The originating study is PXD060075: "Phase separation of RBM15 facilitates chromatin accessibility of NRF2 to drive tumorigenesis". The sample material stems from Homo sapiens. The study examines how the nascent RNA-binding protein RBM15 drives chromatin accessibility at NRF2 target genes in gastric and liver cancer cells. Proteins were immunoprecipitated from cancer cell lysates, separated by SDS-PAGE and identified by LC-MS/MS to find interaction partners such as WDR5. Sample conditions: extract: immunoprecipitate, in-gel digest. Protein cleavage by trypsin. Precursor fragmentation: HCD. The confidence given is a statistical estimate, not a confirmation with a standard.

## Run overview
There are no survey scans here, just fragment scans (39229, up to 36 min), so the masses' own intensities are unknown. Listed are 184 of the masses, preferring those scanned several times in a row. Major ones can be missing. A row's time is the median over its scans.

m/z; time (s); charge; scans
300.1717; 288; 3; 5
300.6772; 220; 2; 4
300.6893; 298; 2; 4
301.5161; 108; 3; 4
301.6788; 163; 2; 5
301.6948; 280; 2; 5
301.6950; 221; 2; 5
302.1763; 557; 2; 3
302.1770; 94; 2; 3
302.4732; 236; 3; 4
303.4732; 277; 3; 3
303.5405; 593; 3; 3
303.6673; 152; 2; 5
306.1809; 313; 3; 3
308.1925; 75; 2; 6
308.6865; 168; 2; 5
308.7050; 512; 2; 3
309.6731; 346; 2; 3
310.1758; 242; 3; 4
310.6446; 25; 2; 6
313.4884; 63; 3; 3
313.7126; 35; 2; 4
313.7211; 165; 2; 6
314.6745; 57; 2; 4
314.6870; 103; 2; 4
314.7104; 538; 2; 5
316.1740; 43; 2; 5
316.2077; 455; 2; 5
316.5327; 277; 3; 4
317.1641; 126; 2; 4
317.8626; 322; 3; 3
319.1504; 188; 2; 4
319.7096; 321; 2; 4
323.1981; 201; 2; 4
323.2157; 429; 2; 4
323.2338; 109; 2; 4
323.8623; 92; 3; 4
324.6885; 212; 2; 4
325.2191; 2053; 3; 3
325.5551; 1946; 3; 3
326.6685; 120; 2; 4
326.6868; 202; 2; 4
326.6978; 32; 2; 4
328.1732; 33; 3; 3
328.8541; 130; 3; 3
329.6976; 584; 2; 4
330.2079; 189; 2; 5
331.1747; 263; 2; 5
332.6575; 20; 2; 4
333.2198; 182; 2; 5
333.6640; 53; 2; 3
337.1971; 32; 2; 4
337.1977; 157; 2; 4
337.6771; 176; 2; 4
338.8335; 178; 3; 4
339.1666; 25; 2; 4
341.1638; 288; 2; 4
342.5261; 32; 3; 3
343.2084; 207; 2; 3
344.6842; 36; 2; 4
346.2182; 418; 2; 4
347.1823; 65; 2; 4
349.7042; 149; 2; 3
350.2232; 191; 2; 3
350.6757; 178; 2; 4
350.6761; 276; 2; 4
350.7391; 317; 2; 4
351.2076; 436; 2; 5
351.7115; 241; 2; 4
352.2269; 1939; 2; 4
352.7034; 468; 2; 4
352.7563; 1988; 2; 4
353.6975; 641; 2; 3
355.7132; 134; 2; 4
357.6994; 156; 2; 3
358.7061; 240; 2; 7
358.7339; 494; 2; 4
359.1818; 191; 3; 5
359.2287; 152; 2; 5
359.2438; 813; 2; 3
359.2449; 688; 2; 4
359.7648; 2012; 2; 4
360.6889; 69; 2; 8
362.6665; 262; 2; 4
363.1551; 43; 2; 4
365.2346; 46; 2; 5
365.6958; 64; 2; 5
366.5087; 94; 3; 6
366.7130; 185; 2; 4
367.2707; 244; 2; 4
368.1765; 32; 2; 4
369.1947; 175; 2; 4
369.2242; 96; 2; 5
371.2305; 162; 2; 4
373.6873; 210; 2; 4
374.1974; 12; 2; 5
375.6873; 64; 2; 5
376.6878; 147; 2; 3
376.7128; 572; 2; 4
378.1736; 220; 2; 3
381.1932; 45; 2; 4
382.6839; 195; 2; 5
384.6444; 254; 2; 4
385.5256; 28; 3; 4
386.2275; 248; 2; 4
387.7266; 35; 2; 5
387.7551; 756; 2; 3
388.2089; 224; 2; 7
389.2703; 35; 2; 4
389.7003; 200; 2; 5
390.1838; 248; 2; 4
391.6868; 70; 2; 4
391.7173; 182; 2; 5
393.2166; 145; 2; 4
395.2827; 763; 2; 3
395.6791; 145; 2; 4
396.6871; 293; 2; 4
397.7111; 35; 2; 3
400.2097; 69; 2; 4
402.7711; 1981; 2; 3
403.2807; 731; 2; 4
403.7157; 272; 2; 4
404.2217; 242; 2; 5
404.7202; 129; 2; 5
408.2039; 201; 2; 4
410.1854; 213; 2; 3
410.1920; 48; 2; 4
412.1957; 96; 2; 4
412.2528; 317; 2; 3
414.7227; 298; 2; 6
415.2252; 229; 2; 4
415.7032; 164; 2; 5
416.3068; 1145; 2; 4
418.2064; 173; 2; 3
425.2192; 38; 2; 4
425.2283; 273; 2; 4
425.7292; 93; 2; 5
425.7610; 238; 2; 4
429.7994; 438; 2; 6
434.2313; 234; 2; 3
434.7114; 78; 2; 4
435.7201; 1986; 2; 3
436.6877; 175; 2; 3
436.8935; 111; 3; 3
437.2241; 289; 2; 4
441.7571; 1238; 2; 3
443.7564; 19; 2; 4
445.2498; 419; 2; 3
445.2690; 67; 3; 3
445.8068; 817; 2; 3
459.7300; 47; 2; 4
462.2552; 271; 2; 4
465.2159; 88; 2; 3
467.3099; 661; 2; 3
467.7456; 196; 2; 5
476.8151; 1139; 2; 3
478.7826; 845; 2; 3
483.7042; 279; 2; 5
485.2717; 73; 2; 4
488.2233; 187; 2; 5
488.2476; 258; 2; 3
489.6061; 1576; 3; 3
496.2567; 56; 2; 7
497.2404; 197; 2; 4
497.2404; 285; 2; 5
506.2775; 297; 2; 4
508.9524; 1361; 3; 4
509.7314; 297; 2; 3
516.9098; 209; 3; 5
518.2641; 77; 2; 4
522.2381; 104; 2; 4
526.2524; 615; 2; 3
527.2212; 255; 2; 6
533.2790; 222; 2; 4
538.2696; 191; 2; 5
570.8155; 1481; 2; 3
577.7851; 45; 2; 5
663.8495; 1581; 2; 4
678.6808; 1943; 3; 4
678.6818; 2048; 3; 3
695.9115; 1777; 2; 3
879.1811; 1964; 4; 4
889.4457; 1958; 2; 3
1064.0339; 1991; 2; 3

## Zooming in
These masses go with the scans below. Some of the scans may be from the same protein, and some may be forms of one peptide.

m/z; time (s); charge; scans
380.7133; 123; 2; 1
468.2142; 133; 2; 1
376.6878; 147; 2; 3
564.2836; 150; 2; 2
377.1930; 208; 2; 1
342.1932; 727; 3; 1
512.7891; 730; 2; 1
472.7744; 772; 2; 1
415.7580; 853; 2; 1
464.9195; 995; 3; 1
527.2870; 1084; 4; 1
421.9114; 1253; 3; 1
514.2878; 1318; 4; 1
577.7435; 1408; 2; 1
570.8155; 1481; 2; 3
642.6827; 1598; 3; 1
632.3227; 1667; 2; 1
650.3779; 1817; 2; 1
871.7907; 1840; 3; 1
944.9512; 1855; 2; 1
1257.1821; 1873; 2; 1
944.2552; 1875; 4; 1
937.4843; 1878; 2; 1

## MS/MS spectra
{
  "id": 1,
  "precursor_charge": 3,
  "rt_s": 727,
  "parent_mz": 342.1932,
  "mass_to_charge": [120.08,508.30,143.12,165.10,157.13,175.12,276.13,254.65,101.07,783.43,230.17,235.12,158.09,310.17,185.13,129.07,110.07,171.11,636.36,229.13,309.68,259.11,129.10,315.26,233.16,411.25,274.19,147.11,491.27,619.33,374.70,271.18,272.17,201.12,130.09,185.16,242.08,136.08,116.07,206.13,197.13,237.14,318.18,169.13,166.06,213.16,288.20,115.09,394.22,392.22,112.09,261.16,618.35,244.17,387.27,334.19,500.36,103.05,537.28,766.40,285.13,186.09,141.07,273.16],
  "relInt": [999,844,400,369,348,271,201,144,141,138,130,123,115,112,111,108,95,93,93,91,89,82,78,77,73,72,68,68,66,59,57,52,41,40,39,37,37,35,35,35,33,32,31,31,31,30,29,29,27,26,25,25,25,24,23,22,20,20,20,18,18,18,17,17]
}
Fragment annotation:
y1: 175.12
y2: 274.19
y3: 411.25
y3++: 206.13
y4: 508.30
y4++: 254.65
y5: 636.36
y6: 783.43
y6++: 392.22
b2: 129.07
y1-NH3: 158.09
y3-NH3: 394.22
y4-NH3: 491.27
y5-NH3: 619.33
y5-NH3++: 310.17
y6-NH3: 766.40
a2: 101.07
int(GI-CO): 143.12
int(GI): 171.11
int(IF-CO): 233.16
int(PH): 235.12
int(HV): 237.14
int(IF): 261.16
int(FQ): 276.13
int(GIF): 318.18
int(PHV): 334.19
H immonium: 110.07
R-NH3 immonium: 112.09
F immonium: 120.08
Likeliest peptide: AGIFQPHVR
Probability: 0.99
Protein: Nuclear pore complex protein Nup155 (NUP155, O75694)

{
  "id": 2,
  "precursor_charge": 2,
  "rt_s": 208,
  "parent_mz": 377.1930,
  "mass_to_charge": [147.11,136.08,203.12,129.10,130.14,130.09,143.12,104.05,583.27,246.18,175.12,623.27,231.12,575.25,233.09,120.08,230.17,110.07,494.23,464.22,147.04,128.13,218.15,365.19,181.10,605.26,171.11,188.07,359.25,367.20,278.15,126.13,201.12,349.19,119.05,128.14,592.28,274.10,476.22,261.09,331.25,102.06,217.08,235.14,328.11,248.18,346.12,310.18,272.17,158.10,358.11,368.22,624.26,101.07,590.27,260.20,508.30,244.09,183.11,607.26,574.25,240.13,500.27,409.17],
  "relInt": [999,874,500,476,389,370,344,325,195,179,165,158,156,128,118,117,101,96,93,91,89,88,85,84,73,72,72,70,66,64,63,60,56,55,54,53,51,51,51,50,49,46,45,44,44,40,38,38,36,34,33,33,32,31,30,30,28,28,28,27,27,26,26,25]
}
Fragment annotation:
y1: 147.11
y2: 310.18
y3: 367.20
y5: 583.27
b2: 171.11
y1-H2O: 129.10
y1-NH3: 130.09
b3-H2O: 240.13
a2: 143.12
int(SEG): 274.10
E immonium: 102.06
Y immonium: 136.08
Likeliest peptide: AVSEGYK
Probability: 0.90
Protein: Cytidine deaminase (CDA, P32320)

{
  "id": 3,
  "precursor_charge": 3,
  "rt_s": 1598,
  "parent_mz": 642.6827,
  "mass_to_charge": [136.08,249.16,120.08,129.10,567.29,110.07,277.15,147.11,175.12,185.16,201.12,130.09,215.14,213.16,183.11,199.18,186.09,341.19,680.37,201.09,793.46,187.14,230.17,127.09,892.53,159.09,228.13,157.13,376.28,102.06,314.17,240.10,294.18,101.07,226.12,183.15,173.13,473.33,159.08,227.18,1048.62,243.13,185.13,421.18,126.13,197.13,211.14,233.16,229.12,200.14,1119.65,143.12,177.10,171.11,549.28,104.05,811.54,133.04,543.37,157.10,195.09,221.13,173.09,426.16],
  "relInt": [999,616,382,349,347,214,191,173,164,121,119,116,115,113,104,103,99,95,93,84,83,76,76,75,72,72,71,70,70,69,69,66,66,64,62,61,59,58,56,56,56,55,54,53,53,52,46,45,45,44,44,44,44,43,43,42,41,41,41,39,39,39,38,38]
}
Fragment annotation:
y1: 147.11
y3: 341.19
y5: 567.29
y6: 680.37
y7: 793.46
y8: 892.53
y10: 1048.62
y11: 1119.65
b2: 277.15
y1-H2O: 129.10
y1-NH3: 130.09
y5-H2O: 549.28
a2: 249.16
int(VA-CO): 143.12
int(GV): 157.10
int(GT): 159.08
int(VA): 171.11
int(LP-CO): 183.15
int(VL-CO): 185.16
int(GH): 195.09
int(LL-CO): 199.18
int(LP): 211.14
int(VL): 213.16
int(LE-CO): 215.14
int(LL): 227.18
int(VAG): 228.13
int(LE): 243.13
int(PEGH): 421.18
E immonium: 102.06
H immonium: 110.07
Y immonium: 136.08
Likeliest peptide: YLEGTGSVAGVVLLPEGHK
Probability: 0.99
Protein: Epiplakin (EPPK1, P58107)

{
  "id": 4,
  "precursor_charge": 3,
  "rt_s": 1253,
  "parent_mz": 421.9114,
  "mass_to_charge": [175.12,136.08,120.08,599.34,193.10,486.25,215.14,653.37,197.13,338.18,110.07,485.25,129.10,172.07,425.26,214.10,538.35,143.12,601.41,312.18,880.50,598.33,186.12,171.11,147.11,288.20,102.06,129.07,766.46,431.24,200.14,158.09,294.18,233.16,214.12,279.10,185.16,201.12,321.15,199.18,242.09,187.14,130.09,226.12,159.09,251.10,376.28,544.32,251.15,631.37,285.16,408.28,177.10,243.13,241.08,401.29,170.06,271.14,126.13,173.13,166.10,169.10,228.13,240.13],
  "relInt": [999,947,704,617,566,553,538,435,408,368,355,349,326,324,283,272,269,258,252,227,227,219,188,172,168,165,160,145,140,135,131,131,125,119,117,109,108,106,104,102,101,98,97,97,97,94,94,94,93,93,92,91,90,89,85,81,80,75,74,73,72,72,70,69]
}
Fragment annotation:
y1: 175.12
y2: 312.18
y3: 425.26
y4: 538.35
y5: 653.37
y6: 766.46
y7: 880.50
b2: 171.11
b3: 285.16
y1-NH3: 158.09
a2: 143.12
int(GNV): 271.14
H immonium: 110.07
Likeliest peptide: LGNVNIDIIHR
Probability: 0.99
Protein: Small subunit processome component 20 homolog (UTP20, O75691)

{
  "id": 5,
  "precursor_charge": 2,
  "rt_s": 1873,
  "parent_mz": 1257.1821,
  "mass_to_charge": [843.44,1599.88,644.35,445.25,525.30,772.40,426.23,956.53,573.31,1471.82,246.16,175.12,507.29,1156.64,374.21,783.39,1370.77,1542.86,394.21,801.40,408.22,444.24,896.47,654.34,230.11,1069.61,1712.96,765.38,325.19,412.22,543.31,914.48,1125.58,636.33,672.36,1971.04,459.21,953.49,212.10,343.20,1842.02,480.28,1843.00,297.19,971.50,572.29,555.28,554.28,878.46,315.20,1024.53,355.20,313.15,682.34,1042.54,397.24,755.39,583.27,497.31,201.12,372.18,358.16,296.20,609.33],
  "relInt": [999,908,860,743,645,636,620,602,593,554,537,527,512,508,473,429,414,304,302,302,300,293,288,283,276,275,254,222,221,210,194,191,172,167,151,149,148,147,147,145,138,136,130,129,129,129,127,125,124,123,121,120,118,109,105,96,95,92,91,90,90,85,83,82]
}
Fragment annotation:
y1: 175.12
y2: 246.16
y3: 374.21
y4: 445.25
y5: 573.31
y6: 644.35
y7: 772.40
y8: 843.44
y9: 956.53
y10: 1069.61
y11: 1156.64
y13: 1370.77
y14: 1471.82
y15: 1542.86
y16: 1599.88
y17: 1712.96
y19: 1971.04
b3: 230.11
b4: 343.20
b5: 444.24
b6: 543.31
b7: 672.36
b8: 801.40
b9: 914.48
b10: 971.50
b11: 1042.54
y7-NH3: 755.39
b3-H2O: 212.10
b4-H2O: 325.19
b5-H2O: 426.23
b6-H2O: 525.30
b7-H2O: 654.34
b8-H2O: 783.39
b9-H2O: 896.47
b10-H2O: 953.49
b11-H2O: 1024.53
b12-H2O: 1125.58
a4: 315.20
int(TV): 201.12
int(VEE): 358.16
int(EEL): 372.18
int(TVEE): 459.21
Likeliest peptide: AGTLTVEELGATLTSLLAQAQAQAR
Probability: 0.99
Protein: Epiplakin (EPPK1, P58107)

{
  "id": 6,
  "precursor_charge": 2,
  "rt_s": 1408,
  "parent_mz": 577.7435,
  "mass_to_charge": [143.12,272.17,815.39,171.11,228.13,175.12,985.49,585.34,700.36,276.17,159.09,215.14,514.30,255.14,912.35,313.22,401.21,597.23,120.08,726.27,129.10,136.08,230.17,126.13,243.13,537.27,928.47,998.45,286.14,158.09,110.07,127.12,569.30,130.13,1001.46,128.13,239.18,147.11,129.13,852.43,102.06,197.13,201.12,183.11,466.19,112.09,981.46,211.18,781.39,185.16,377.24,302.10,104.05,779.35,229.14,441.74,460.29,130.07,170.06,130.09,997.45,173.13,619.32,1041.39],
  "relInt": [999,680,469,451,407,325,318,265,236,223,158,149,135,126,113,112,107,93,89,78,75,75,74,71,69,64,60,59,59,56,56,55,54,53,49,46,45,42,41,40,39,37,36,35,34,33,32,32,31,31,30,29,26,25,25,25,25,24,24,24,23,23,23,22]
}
Fragment annotation:
y1: 175.12
y3: 466.19
y4: 597.23
y5: 726.27
y6: 912.35
y7: 1041.39
b2: 243.13
y1-NH3: 158.09
a2: 215.14
a3: 401.21
E immonium: 102.06
M immonium: 104.05
R-NH3 immonium: 112.09
W immonium: 159.09
Likeliest peptide: LEWEMMC[Carbamidomethyl]R
Probability: 0.99
Protein: RRP15-like protein (RRP15, Q9Y3B9)

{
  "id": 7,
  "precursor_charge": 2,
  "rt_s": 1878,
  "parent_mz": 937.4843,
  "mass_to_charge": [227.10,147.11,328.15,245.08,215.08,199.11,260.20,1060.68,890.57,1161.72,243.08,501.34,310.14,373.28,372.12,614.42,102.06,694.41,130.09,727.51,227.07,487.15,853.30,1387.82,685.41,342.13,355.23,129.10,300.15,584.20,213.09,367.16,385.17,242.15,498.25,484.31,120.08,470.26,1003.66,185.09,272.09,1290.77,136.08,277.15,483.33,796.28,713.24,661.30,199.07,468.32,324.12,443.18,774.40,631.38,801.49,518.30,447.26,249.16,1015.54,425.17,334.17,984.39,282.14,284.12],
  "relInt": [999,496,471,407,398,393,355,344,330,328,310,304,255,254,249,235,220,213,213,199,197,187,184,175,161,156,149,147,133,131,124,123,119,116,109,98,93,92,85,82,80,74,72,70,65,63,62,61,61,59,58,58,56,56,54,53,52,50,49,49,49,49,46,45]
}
Fragment annotation:
y1: 147.11
y2: 260.20
y3: 373.28
y4: 501.34
y5: 614.42
y6: 727.51
y7: 890.57
y8: 1003.66
y9: 1060.68
y10: 1161.72
y11: 1290.77
y12: 1387.82
y12++: 694.41
b2: 243.08
b3: 372.12
b4: 487.15
b5: 584.20
b6: 713.24
b9: 984.39
y1-H2O: 129.10
y1-NH3: 130.09
y4-H2O: 483.33
y4-NH3: 484.31
y12-H2O++: 685.41
b7-H2O: 796.28
b8-H2O: 853.30
a2: 215.08
int(DP-CO): 185.09
int(PE-CO): 199.11
int(DP): 213.09
int(ED-H2O): 227.07
int(PE): 227.10
int(LQ): 242.15
int(ED): 245.08
int(LY-CO): 249.16
int(LY): 277.15
int(PET-H2O): 310.14
int(EDP-H2O): 324.12
int(PET): 328.15
int(GLY): 334.17
int(EDP): 342.13
int(LLQ): 355.23
int(PETG): 385.17
int(DPET): 443.18
int(GLYL): 447.26
int(LLQI): 468.32
int(PETGL): 498.25
int(YLLQ): 518.30
E immonium: 102.06
Y immonium: 136.08
Likeliest peptide: C[Pyro-carbamidomethyl]VEDPETGLYLLQIIK
Probability: 0.75
Runners-up: none of these (0.25)
Protein: Epiplakin (EPPK1, P58107), if the peptide is right

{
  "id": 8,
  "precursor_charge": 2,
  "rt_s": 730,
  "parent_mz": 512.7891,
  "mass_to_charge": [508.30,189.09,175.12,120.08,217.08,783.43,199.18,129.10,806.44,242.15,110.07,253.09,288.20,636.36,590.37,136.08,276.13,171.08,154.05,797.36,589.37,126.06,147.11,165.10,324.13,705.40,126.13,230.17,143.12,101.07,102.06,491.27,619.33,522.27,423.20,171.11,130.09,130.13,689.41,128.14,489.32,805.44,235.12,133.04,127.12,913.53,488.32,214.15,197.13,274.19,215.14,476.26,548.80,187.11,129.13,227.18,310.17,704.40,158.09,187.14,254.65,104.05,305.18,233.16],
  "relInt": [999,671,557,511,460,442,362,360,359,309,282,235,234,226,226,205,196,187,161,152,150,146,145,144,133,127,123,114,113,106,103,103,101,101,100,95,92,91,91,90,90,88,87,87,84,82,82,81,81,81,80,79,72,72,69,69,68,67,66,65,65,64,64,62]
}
The same neutral mass as scan 1, at another charge and at about the same time. Recurring here: that scan's y1, y2, y4, y4++, y5 and y6.
Fragment annotation:
y1: 175.12
y2: 274.19
y4: 508.30
y4++: 254.65
y5: 636.36
y6: 783.43
b3: 242.15
y1-NH3: 158.09
y4-NH3: 491.27
y5-NH3: 619.33
y5-NH3++: 310.17
a2: 101.07
a3: 214.15
H immonium: 110.07
F immonium: 120.08
Likeliest peptide: AGIFQPHVR
Probability: 0.99
Protein: Nuclear pore complex protein Nup155 (NUP155, O75694)
Further peaks fit a co-eluting peptide: SETDTSLIR/2 at m/z 511.26, with b2 217.08, y2 288.20, y4 488.32, y5 589.37, y6 704.40, y7 805.44

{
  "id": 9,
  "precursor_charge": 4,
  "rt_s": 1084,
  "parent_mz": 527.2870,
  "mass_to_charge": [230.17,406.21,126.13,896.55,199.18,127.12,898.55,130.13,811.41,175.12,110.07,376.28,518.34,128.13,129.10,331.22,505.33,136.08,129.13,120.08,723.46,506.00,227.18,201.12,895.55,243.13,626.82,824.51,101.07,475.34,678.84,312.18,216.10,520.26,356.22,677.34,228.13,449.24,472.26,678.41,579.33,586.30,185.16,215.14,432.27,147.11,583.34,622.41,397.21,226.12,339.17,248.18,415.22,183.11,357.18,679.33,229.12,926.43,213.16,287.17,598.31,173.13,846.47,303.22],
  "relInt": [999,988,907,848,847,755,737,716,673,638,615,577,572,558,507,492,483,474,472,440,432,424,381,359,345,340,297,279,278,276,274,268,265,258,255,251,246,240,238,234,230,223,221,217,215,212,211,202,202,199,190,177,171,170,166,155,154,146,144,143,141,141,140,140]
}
Fragment annotation:
y1: 175.12
y2: 312.18
y3: 449.24
y4: 586.30
y6: 811.41
y6++: 406.21
y7: 926.43
y10++: 598.31
y11++: 626.82
y12++: 677.34
b2: 227.18
b3: 356.22
b5: 583.34
a2: 199.18
int(TGG): 216.10
int(EVQ-H2O): 339.17
int(EVQ): 357.18
Q immonium: 101.07
H immonium: 110.07
Likeliest peptide: LLEVQVATGGVIDPQHHHR
Probability: 0.99
Protein: Epiplakin (EPPK1, P58107)

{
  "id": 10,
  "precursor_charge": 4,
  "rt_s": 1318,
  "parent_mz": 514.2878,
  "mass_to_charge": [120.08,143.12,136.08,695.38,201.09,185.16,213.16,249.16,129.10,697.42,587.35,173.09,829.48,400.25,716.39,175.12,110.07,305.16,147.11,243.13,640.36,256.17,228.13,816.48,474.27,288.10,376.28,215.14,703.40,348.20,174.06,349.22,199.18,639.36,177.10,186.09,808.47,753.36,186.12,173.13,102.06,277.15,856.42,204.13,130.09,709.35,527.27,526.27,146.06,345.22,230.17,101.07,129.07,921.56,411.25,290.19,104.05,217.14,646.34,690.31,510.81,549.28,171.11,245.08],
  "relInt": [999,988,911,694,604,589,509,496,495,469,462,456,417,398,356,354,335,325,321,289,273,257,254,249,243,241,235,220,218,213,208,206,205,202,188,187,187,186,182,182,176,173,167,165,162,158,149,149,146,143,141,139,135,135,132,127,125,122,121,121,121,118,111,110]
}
Compared with scan 3, the neutral mass is about 128.10 Da heavier. Recurring here: that scan's b2 and y1. Moved by the same mass: scan 3's y5 to 695.38 (y6 here), y6 to 808.47 (y7 here), y7 to 921.56 (y8 here).
Fragment annotation:
y1: 147.11
y6: 695.38
y6++: 348.20
y7: 808.47
y8: 921.56
y9++: 510.81
b2: 277.15
y1-H2O: 129.10
y1-NH3: 130.09
b7-H2O: 690.31
a2: 249.16
int(VAG): 228.13
int(GVV): 256.17
int(PEGHK): 549.28
E immonium: 102.06
H immonium: 110.07
Y immonium: 136.08
Likeliest peptide: YLEGTGSVAGVVLLPEGHKK
Probability: 0.90
Protein: Epiplakin (EPPK1, P58107)

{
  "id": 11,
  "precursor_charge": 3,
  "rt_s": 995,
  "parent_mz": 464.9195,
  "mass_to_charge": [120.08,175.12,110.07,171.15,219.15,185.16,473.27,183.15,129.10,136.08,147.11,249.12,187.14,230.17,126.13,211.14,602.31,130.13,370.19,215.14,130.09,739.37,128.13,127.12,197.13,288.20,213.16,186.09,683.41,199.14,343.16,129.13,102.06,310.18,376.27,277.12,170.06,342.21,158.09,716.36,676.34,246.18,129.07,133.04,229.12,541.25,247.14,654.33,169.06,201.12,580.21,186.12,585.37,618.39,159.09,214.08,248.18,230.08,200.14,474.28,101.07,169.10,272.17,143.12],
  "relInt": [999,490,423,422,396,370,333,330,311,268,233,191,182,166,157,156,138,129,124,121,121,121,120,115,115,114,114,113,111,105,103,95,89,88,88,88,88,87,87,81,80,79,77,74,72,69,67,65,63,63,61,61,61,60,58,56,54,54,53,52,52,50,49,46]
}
Fragment annotation:
y1: 175.12
y2: 288.20
y5: 602.31
y6: 739.37
y6++: 370.19
b2: 199.14
y1-NH3: 158.09
a2: 171.15
int(LDN): 343.16
H immonium: 110.07
C(cam) immonium: 133.04
Likeliest peptide: VVLDNIHGC[Carbamidomethyl]PLR
Probability: 0.90
Protein: FAST kinase domain-containing protein 2, mitochondrial (FASTKD2, Q9NYY8)

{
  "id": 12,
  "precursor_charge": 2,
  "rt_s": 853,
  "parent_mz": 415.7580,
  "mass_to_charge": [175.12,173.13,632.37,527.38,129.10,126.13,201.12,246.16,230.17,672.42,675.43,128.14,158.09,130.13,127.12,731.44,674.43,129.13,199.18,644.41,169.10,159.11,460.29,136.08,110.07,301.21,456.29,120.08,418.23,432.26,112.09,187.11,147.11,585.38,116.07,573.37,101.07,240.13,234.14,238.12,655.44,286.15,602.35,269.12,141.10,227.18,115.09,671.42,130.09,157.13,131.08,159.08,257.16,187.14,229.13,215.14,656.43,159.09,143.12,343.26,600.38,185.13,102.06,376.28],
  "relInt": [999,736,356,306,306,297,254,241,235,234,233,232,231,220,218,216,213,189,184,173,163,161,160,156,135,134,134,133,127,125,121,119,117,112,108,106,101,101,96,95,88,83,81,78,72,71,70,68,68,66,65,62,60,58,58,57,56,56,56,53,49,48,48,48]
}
Fragment annotation:
y1: 175.12
y4: 460.29
y5: 573.37
y6: 644.41
y7: 731.44
b2: 187.11
y1-NH3: 158.09
y2-NH3: 257.16
b2-H2O: 169.10
b3-H2O: 240.13
a2: 159.11
R-NH3 immonium: 112.09
Likeliest peptide: VSALSVVR
Probability: 0.99
Protein: Electrogenic aspartate/glutamate antiporter SLC25A13, mitochondrial (SLC25A13, Q9UJS0)

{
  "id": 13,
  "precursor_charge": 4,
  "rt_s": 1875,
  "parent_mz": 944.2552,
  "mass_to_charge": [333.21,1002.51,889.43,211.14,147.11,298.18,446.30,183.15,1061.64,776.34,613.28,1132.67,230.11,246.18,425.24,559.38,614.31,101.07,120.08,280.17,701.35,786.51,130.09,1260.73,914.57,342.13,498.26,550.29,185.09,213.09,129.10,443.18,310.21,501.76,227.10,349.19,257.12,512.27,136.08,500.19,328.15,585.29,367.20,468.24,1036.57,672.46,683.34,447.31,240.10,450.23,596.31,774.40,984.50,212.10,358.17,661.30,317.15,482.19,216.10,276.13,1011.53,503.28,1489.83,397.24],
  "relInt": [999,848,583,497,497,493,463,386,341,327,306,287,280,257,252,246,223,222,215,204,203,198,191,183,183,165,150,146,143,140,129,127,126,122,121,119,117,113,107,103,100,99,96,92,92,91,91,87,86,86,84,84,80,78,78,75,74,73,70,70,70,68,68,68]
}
Fragment annotation:
y1: 147.11
y2: 246.18
y3: 333.21
y4: 446.30
y5: 559.38
y6: 672.46
y7: 786.51
y8: 914.57
y9: 1061.64
y10: 1132.67
y11: 1260.73
y13: 1489.83
y19++: 1036.57
b2: 213.09
b3: 342.13
b4: 443.18
b5: 500.19
b6: 613.28
b7: 776.34
b8: 889.43
b9: 1002.51
y1-H2O: 129.10
y1-NH3: 130.09
b5-H2O: 482.19
b9-H2O: 984.50
a2: 185.09
a6: 585.29
int(LP-CO): 183.15
int(LP): 211.14
int(TQ-H2O): 212.10
int(QS): 216.10
int(PE): 227.10
int(TQ): 230.11
int(QQ): 257.12
int(FQ): 276.13
int(PLS-H2O): 280.17
int(PLS): 298.18
int(PLV): 310.21
int(STQ): 317.15
int(PET): 328.15
int(TQQ): 358.17
int(SPLV): 397.24
int(PLVD): 425.24
int(PETGL): 498.26
int(PLVDS): 512.27
Q immonium: 101.07
F immonium: 120.08
Y immonium: 136.08
Likeliest peptide: DPETGLYLLPLSSTQSPLVDSATQQAFQNLLLSVK
Probability: 0.99
Protein: Epiplakin (EPPK1, P58107)

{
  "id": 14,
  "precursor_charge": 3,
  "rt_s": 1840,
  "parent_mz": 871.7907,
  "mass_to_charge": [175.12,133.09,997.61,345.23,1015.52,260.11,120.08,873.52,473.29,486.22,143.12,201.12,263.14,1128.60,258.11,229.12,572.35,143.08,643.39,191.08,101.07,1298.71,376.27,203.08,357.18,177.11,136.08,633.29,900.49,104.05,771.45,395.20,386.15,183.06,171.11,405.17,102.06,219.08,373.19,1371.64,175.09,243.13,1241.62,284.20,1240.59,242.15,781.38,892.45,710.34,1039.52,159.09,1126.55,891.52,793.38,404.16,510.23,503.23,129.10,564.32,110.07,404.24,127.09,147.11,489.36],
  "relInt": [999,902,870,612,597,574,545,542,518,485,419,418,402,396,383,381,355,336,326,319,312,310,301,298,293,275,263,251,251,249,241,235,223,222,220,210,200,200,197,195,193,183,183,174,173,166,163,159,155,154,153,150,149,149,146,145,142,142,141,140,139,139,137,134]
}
Fragment annotation:
y1: 175.12
y4: 473.29
y5: 572.35
y6: 643.39
y7: 771.45
y8: 900.49
y9: 1015.52
y10: 1128.60
y12: 1298.71
b2: 219.08
b5: 404.16
b5-H2O: 386.15
a2: 191.08
int(GIL): 284.20
int(LDEQ): 486.22
Q immonium: 101.07
E immonium: 102.06
M immonium: 104.05
Likeliest peptide: SMGGAVSAAELLEVGILDEQAVQGLR
Probability: 0.99
Protein: Epiplakin (EPPK1, P58107)

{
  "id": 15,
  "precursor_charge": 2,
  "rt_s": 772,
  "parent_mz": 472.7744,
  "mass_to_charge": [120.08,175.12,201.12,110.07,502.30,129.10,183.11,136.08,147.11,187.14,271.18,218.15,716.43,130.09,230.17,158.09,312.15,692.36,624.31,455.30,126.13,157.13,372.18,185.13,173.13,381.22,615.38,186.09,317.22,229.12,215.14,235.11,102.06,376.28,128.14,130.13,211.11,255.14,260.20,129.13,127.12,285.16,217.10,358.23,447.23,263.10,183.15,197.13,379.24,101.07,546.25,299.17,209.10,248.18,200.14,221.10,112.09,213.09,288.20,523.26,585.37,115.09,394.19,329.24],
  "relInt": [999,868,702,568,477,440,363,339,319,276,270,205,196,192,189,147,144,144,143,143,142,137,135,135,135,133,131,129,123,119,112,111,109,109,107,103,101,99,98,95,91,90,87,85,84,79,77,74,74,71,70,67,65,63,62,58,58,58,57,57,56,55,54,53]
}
Fragment annotation:
y1: 147.11
y2: 218.15
y3: 317.22
y5: 502.30
y6: 615.38
y7: 716.43
b2: 229.12
y1-H2O: 129.10
y1-NH3: 130.09
y2-H2O: 200.14
b2-H2O: 211.11
b3-H2O: 312.15
a1: 102.06
a2: 201.12
int(LGQ): 299.17
Q immonium: 101.07
Likeliest peptide: EVTLGQVAK
Probability: 0.99
Protein: Epiplakin (EPPK1, P58107)

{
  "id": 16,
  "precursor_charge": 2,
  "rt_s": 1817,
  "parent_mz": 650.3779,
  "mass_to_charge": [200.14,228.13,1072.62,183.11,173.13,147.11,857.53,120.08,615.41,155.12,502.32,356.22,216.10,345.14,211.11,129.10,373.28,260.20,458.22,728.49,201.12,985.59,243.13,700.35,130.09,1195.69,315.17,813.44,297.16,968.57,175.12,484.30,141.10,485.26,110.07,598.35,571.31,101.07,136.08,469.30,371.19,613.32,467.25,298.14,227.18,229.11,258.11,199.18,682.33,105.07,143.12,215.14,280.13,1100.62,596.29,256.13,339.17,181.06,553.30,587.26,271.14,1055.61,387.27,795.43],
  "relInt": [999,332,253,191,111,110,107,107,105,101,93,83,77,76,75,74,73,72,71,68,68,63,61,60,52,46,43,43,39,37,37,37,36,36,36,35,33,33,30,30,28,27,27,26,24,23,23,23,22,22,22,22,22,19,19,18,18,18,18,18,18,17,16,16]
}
Fragment annotation:
y1: 147.11
y2: 260.20
y3: 373.28
y4: 502.32
y5: 615.41
y6: 728.49
y7: 857.53
y8: 985.59
y9: 1072.62
b2: 228.13
b3: 315.17
y1-H2O: 129.10
y1-NH3: 130.09
y8-NH3: 968.57
y8-H2O++: 484.30
y9-NH3: 1055.61
b2-NH3: 211.11
b3-H2O: 297.16
b3-NH3: 298.14
a2: 200.14
int(LS-CO): 173.13
int(LS-H2O): 183.11
int(II-CO): 199.18
int(LS): 201.12
int(EI-CO): 215.14
int(SQ): 216.10
int(II): 227.18
int(EI): 243.13
int(QE): 258.11
int(SQE): 345.14
int(EII): 356.22
int(QEI): 371.19
int(LSQE): 458.22
int(IIEL): 469.30
int(EIIE): 485.26
Q immonium: 101.07
Likeliest peptide: NLSQEIIELLK
Probability: 0.99
Protein: Small subunit processome component 20 homolog (UTP20, O75691)

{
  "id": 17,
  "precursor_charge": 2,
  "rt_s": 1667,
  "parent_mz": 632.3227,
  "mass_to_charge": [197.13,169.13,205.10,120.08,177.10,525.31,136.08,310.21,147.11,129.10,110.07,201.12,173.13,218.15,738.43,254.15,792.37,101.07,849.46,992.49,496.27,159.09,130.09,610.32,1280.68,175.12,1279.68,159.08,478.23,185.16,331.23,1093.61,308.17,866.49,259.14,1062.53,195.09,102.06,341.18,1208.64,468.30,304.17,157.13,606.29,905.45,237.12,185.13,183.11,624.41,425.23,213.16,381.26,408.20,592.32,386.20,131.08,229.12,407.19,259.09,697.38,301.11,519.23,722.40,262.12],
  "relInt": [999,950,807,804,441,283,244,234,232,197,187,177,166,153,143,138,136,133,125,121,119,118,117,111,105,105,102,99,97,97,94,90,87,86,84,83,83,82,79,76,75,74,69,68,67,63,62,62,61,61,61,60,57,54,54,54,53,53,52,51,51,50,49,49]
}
Fragment annotation:
y1: 147.11
y3: 407.19
y4: 478.23
y5: 606.29
y6: 792.37
y7: 905.45
y8: 992.49
b2: 159.08
y1-H2O: 129.10
y1-NH3: 130.09
b3-H2O: 254.15
b4-H2O: 341.18
a2: 131.08
Q immonium: 101.07
E immonium: 102.06
W immonium: 159.09
Likeliest peptide: ASLSLWQAMEK
Probability: 0.90
Protein: Epiplakin (EPPK1, P58107)
Further peaks fit a co-eluting peptide: FGVPVIADGGIQNVGHIAK/3 at m/z 631.35, with b2 205.10, y2 218.15, b3 304.17, y3 331.23, y5 525.31, y7 738.43, y8 866.49, y11 1093.61, y12 1208.64, y13 1279.68

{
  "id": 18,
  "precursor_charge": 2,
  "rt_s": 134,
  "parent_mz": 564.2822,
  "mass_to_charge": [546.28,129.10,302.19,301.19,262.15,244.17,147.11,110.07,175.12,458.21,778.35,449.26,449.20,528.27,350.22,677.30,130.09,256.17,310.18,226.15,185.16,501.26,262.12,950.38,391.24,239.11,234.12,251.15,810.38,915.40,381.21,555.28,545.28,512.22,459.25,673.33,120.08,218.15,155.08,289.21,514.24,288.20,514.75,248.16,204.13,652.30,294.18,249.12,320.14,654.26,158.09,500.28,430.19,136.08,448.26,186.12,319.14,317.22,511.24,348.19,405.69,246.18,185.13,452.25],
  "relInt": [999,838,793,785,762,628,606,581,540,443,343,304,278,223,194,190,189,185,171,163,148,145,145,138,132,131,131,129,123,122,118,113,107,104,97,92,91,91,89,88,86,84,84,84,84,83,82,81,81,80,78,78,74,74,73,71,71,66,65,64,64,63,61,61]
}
Fragment annotation:
y1: 175.12
y2: 262.15
y4: 514.24
y5: 677.30
y6: 778.35
y7: 915.40
y7++: 458.21
y8++: 514.75
b3: 350.22
y1-NH3: 158.09
y7-H2O++: 449.20
a2: 185.16
parent-H2O++: 555.28
H immonium: 110.07
Y immonium: 136.08
Likeliest peptide: VLHTYHDSR
Probability: 0.99
Protein: Septin-6 (SEPTIN6, Q14141)

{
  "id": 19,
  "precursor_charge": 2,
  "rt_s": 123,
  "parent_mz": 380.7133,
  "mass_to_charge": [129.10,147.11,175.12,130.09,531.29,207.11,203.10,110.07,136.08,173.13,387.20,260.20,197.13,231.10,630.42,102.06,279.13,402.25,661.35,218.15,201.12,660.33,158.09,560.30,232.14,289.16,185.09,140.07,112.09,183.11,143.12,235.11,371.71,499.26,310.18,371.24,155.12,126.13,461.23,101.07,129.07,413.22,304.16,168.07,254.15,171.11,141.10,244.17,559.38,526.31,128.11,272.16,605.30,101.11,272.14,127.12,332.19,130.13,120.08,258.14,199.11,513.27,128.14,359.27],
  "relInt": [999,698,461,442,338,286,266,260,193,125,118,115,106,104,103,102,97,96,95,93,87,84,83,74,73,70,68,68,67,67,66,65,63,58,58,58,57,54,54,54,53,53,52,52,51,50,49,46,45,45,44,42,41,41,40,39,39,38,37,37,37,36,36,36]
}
Fragment annotation:
y1: 147.11
y2: 218.15
y3: 332.19
y4: 461.23
y5: 560.30
y6: 661.35
b2: 201.12
y1-H2O: 129.10
y1-NH3: 130.09
b2-H2O: 183.11
a2: 173.13
parent-H2O++: 371.71
K immonium: 101.11
E immonium: 102.06
Likeliest peptide: VTVENAK
Probability: 0.99
Protein: Cell cycle checkpoint protein RAD1 (RAD1, O60671)

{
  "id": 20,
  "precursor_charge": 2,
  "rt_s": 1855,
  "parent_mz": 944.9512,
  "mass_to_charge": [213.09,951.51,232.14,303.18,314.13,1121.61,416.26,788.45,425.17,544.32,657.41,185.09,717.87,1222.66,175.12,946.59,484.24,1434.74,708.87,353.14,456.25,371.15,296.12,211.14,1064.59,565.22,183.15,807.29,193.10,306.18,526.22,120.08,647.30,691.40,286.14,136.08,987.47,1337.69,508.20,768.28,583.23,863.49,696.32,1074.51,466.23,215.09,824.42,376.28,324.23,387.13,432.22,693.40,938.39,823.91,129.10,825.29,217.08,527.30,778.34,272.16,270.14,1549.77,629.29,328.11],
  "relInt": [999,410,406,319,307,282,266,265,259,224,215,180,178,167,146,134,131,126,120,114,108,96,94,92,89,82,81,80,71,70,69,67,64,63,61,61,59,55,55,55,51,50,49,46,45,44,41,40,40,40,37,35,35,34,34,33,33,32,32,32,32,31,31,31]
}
Fragment annotation:
y1: 175.12
y2: 232.14
y3: 303.18
y4: 416.26
y5: 544.32
y6: 657.41
y7: 788.45
y8: 951.51
y9: 1064.59
y10: 1121.61
y11: 1222.66
y12: 1337.69
y13: 1434.74
y13++: 717.87
y14: 1549.77
y15++: 823.91
b7: 768.28
b9: 938.39
y5-NH3: 527.30
y13-H2O++: 708.87
b8-H2O: 807.29
a2: 215.09
int(PD-CO): 185.09
int(PD): 213.09
int(DT): 217.08
int(TGL): 272.16
int(PDT-H2O): 296.12
int(PDT): 314.13
int(DPD): 328.11
int(PDTG): 371.15
int(PDPD): 425.17
int(PDTGL): 484.24
int(PDPDT): 526.22
int(PDPDTG): 583.23
int(PDTGLY): 647.30
Y immonium: 136.08
y15++ isotope: 824.42
Likeliest peptide: C[Pyro-carbamidomethyl]VPDPDTGLYMLQLAGR
Probability: 0.75
Runners-up: none of these (0.25)
Protein: Epiplakin (EPPK1, P58107), if the peptide is right

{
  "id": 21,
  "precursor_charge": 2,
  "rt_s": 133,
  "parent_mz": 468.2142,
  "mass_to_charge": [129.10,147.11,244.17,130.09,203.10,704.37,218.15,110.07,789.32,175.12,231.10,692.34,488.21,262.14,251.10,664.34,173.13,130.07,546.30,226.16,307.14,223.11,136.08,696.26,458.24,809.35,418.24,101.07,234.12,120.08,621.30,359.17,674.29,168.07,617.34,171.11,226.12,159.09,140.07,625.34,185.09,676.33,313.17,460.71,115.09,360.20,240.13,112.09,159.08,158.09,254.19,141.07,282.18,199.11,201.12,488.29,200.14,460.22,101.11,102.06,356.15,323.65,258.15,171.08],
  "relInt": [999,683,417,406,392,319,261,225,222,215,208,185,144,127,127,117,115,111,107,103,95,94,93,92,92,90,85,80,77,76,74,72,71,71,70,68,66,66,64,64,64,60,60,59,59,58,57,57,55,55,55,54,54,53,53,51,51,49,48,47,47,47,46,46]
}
Fragment annotation:
y1: 147.11
y2: 262.14
b3: 359.17
b4: 488.21
b5: 674.29
b6: 789.32
y1-H2O: 129.10
y1-NH3: 130.09
a4: 460.22
K immonium: 101.11
E immonium: 102.06
R-NH3 immonium: 112.09
W immonium: 159.09
Likeliest peptide: SRDEWDK
Probability: 0.95
Protein: AMP deaminase 2 (AMPD2, Q01433)

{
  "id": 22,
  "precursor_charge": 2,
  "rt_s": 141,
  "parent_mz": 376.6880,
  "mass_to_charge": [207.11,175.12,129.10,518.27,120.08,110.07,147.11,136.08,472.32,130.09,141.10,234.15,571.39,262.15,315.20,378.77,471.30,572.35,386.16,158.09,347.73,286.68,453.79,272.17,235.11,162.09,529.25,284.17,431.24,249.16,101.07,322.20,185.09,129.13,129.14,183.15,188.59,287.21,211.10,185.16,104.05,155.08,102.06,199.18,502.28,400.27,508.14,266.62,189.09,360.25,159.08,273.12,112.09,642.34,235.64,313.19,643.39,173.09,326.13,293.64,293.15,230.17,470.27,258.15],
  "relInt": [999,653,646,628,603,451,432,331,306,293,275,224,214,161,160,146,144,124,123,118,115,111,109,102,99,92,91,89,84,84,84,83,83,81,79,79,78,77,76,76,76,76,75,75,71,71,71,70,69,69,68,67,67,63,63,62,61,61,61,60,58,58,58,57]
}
Fragment annotation:
y1: 175.12
y4: 431.24
y5: 518.27
b2: 235.11
y1-NH3: 158.09
a2: 207.11
int(SNA): 273.12
R-NH3 immonium: 112.09
F immonium: 120.08
Likeliest peptide: SFSNAAR
Probability: 0.85
Runners-up: none of these (0.15)
Protein: Nuclear pore complex protein Nup155 (NUP155, O75694)

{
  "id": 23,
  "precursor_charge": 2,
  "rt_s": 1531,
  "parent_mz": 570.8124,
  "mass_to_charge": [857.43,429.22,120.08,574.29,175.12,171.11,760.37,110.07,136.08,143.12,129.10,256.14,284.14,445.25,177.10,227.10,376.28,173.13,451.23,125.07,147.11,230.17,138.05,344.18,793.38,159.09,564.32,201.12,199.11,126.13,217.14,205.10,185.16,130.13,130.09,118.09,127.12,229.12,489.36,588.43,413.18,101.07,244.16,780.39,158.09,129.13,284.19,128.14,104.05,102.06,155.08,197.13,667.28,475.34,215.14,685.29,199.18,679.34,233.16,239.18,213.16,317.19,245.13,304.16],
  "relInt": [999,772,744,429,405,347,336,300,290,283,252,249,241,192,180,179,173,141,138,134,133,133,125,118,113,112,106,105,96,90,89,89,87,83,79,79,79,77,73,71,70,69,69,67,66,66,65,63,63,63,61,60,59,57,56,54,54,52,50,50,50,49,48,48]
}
Fragment annotation:
y1: 175.12
y3: 317.19
y4: 445.25
y5: 574.29
y6: 760.37
y7: 857.43
y7++: 429.22
b2: 171.11
b3: 284.19
y1-NH3: 158.09
a2: 143.12
int(PW-CO): 256.14
int(PW): 284.14
int(PWE): 413.18
Q immonium: 101.07
E immonium: 102.06
W immonium: 159.09
Likeliest peptide: GLIPWEQAAR
Probability: 0.99
Protein: Epiplakin (EPPK1, P58107)

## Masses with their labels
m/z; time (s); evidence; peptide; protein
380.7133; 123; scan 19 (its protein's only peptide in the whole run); VTVENAK; RAD1 (rests on one peptide)
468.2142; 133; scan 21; SRDEWDK; AMPD2
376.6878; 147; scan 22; SFSNAAR; NUP155
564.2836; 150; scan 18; VLHTYHDSR; SEPTIN6
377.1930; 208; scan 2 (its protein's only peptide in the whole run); AVSEGYK; CDA (rests on one peptide)
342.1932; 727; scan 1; AGIFQPHVR; NUP155
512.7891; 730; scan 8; AGIFQPHVR; NUP155
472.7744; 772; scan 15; EVTLGQVAK; EPPK1
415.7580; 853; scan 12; VSALSVVR; SLC25A13
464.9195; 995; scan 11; VVLDNIHGC[Carbamidomethyl]PLR; FASTKD2
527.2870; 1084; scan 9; LLEVQVATGGVIDPQHHHR; EPPK1
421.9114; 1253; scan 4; LGNVNIDIIHR; UTP20
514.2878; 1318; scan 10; YLEGTGSVAGVVLLPEGHKK; EPPK1
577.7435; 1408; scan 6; LEWEMMC[Carbamidomethyl]R; RRP15
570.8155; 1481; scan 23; GLIPWEQAAR; EPPK1
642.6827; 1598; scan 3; YLEGTGSVAGVVLLPEGHK; EPPK1
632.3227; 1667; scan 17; ASLSLWQAMEK; EPPK1
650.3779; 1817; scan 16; NLSQEIIELLK; UTP20
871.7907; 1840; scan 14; SMGGAVSAAELLEVGILDEQAVQGLR; EPPK1
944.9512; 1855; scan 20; C[Pyro-carbamidomethyl]VPDPDTGLYMLQLAGR (uncertain); EPPK1, if the peptide is right
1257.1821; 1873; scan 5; AGTLTVEELGATLTSLLAQAQAQAR; EPPK1
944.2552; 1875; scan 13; DPETGLYLLPLSSTQSPLVDSATQQAFQNLLLSVK; EPPK1
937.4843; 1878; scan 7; C[Pyro-carbamidomethyl]VEDPETGLYLLQIIK (uncertain); EPPK1, if the peptide is right

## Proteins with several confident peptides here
- Scans 1, 8 and 22: 2 peptides of Nuclear pore complex protein Nup155 (NUP155, O75694). These scans cover residues 154-162 and 1090-1096 of its 1391 residues.
- Scans 3, 5, 9, 10, 13, 14, 15, 17 and 23: 9 peptides of Epiplakin (EPPK1, P58107). These scans cover residues 237-262, 280-299, 788-822, 858-866, 1029-1038, 1334-1344, 2006-2024 and 2477-2501 of its 5088 residues. Scans 7 and 20 may belong here too.
- Scans 4 and 16: 2 peptides of Small subunit processome component 20 homolog (UTP20, O75691). These scans cover residues 23-33 and 2691-2701 of its 2785 residues.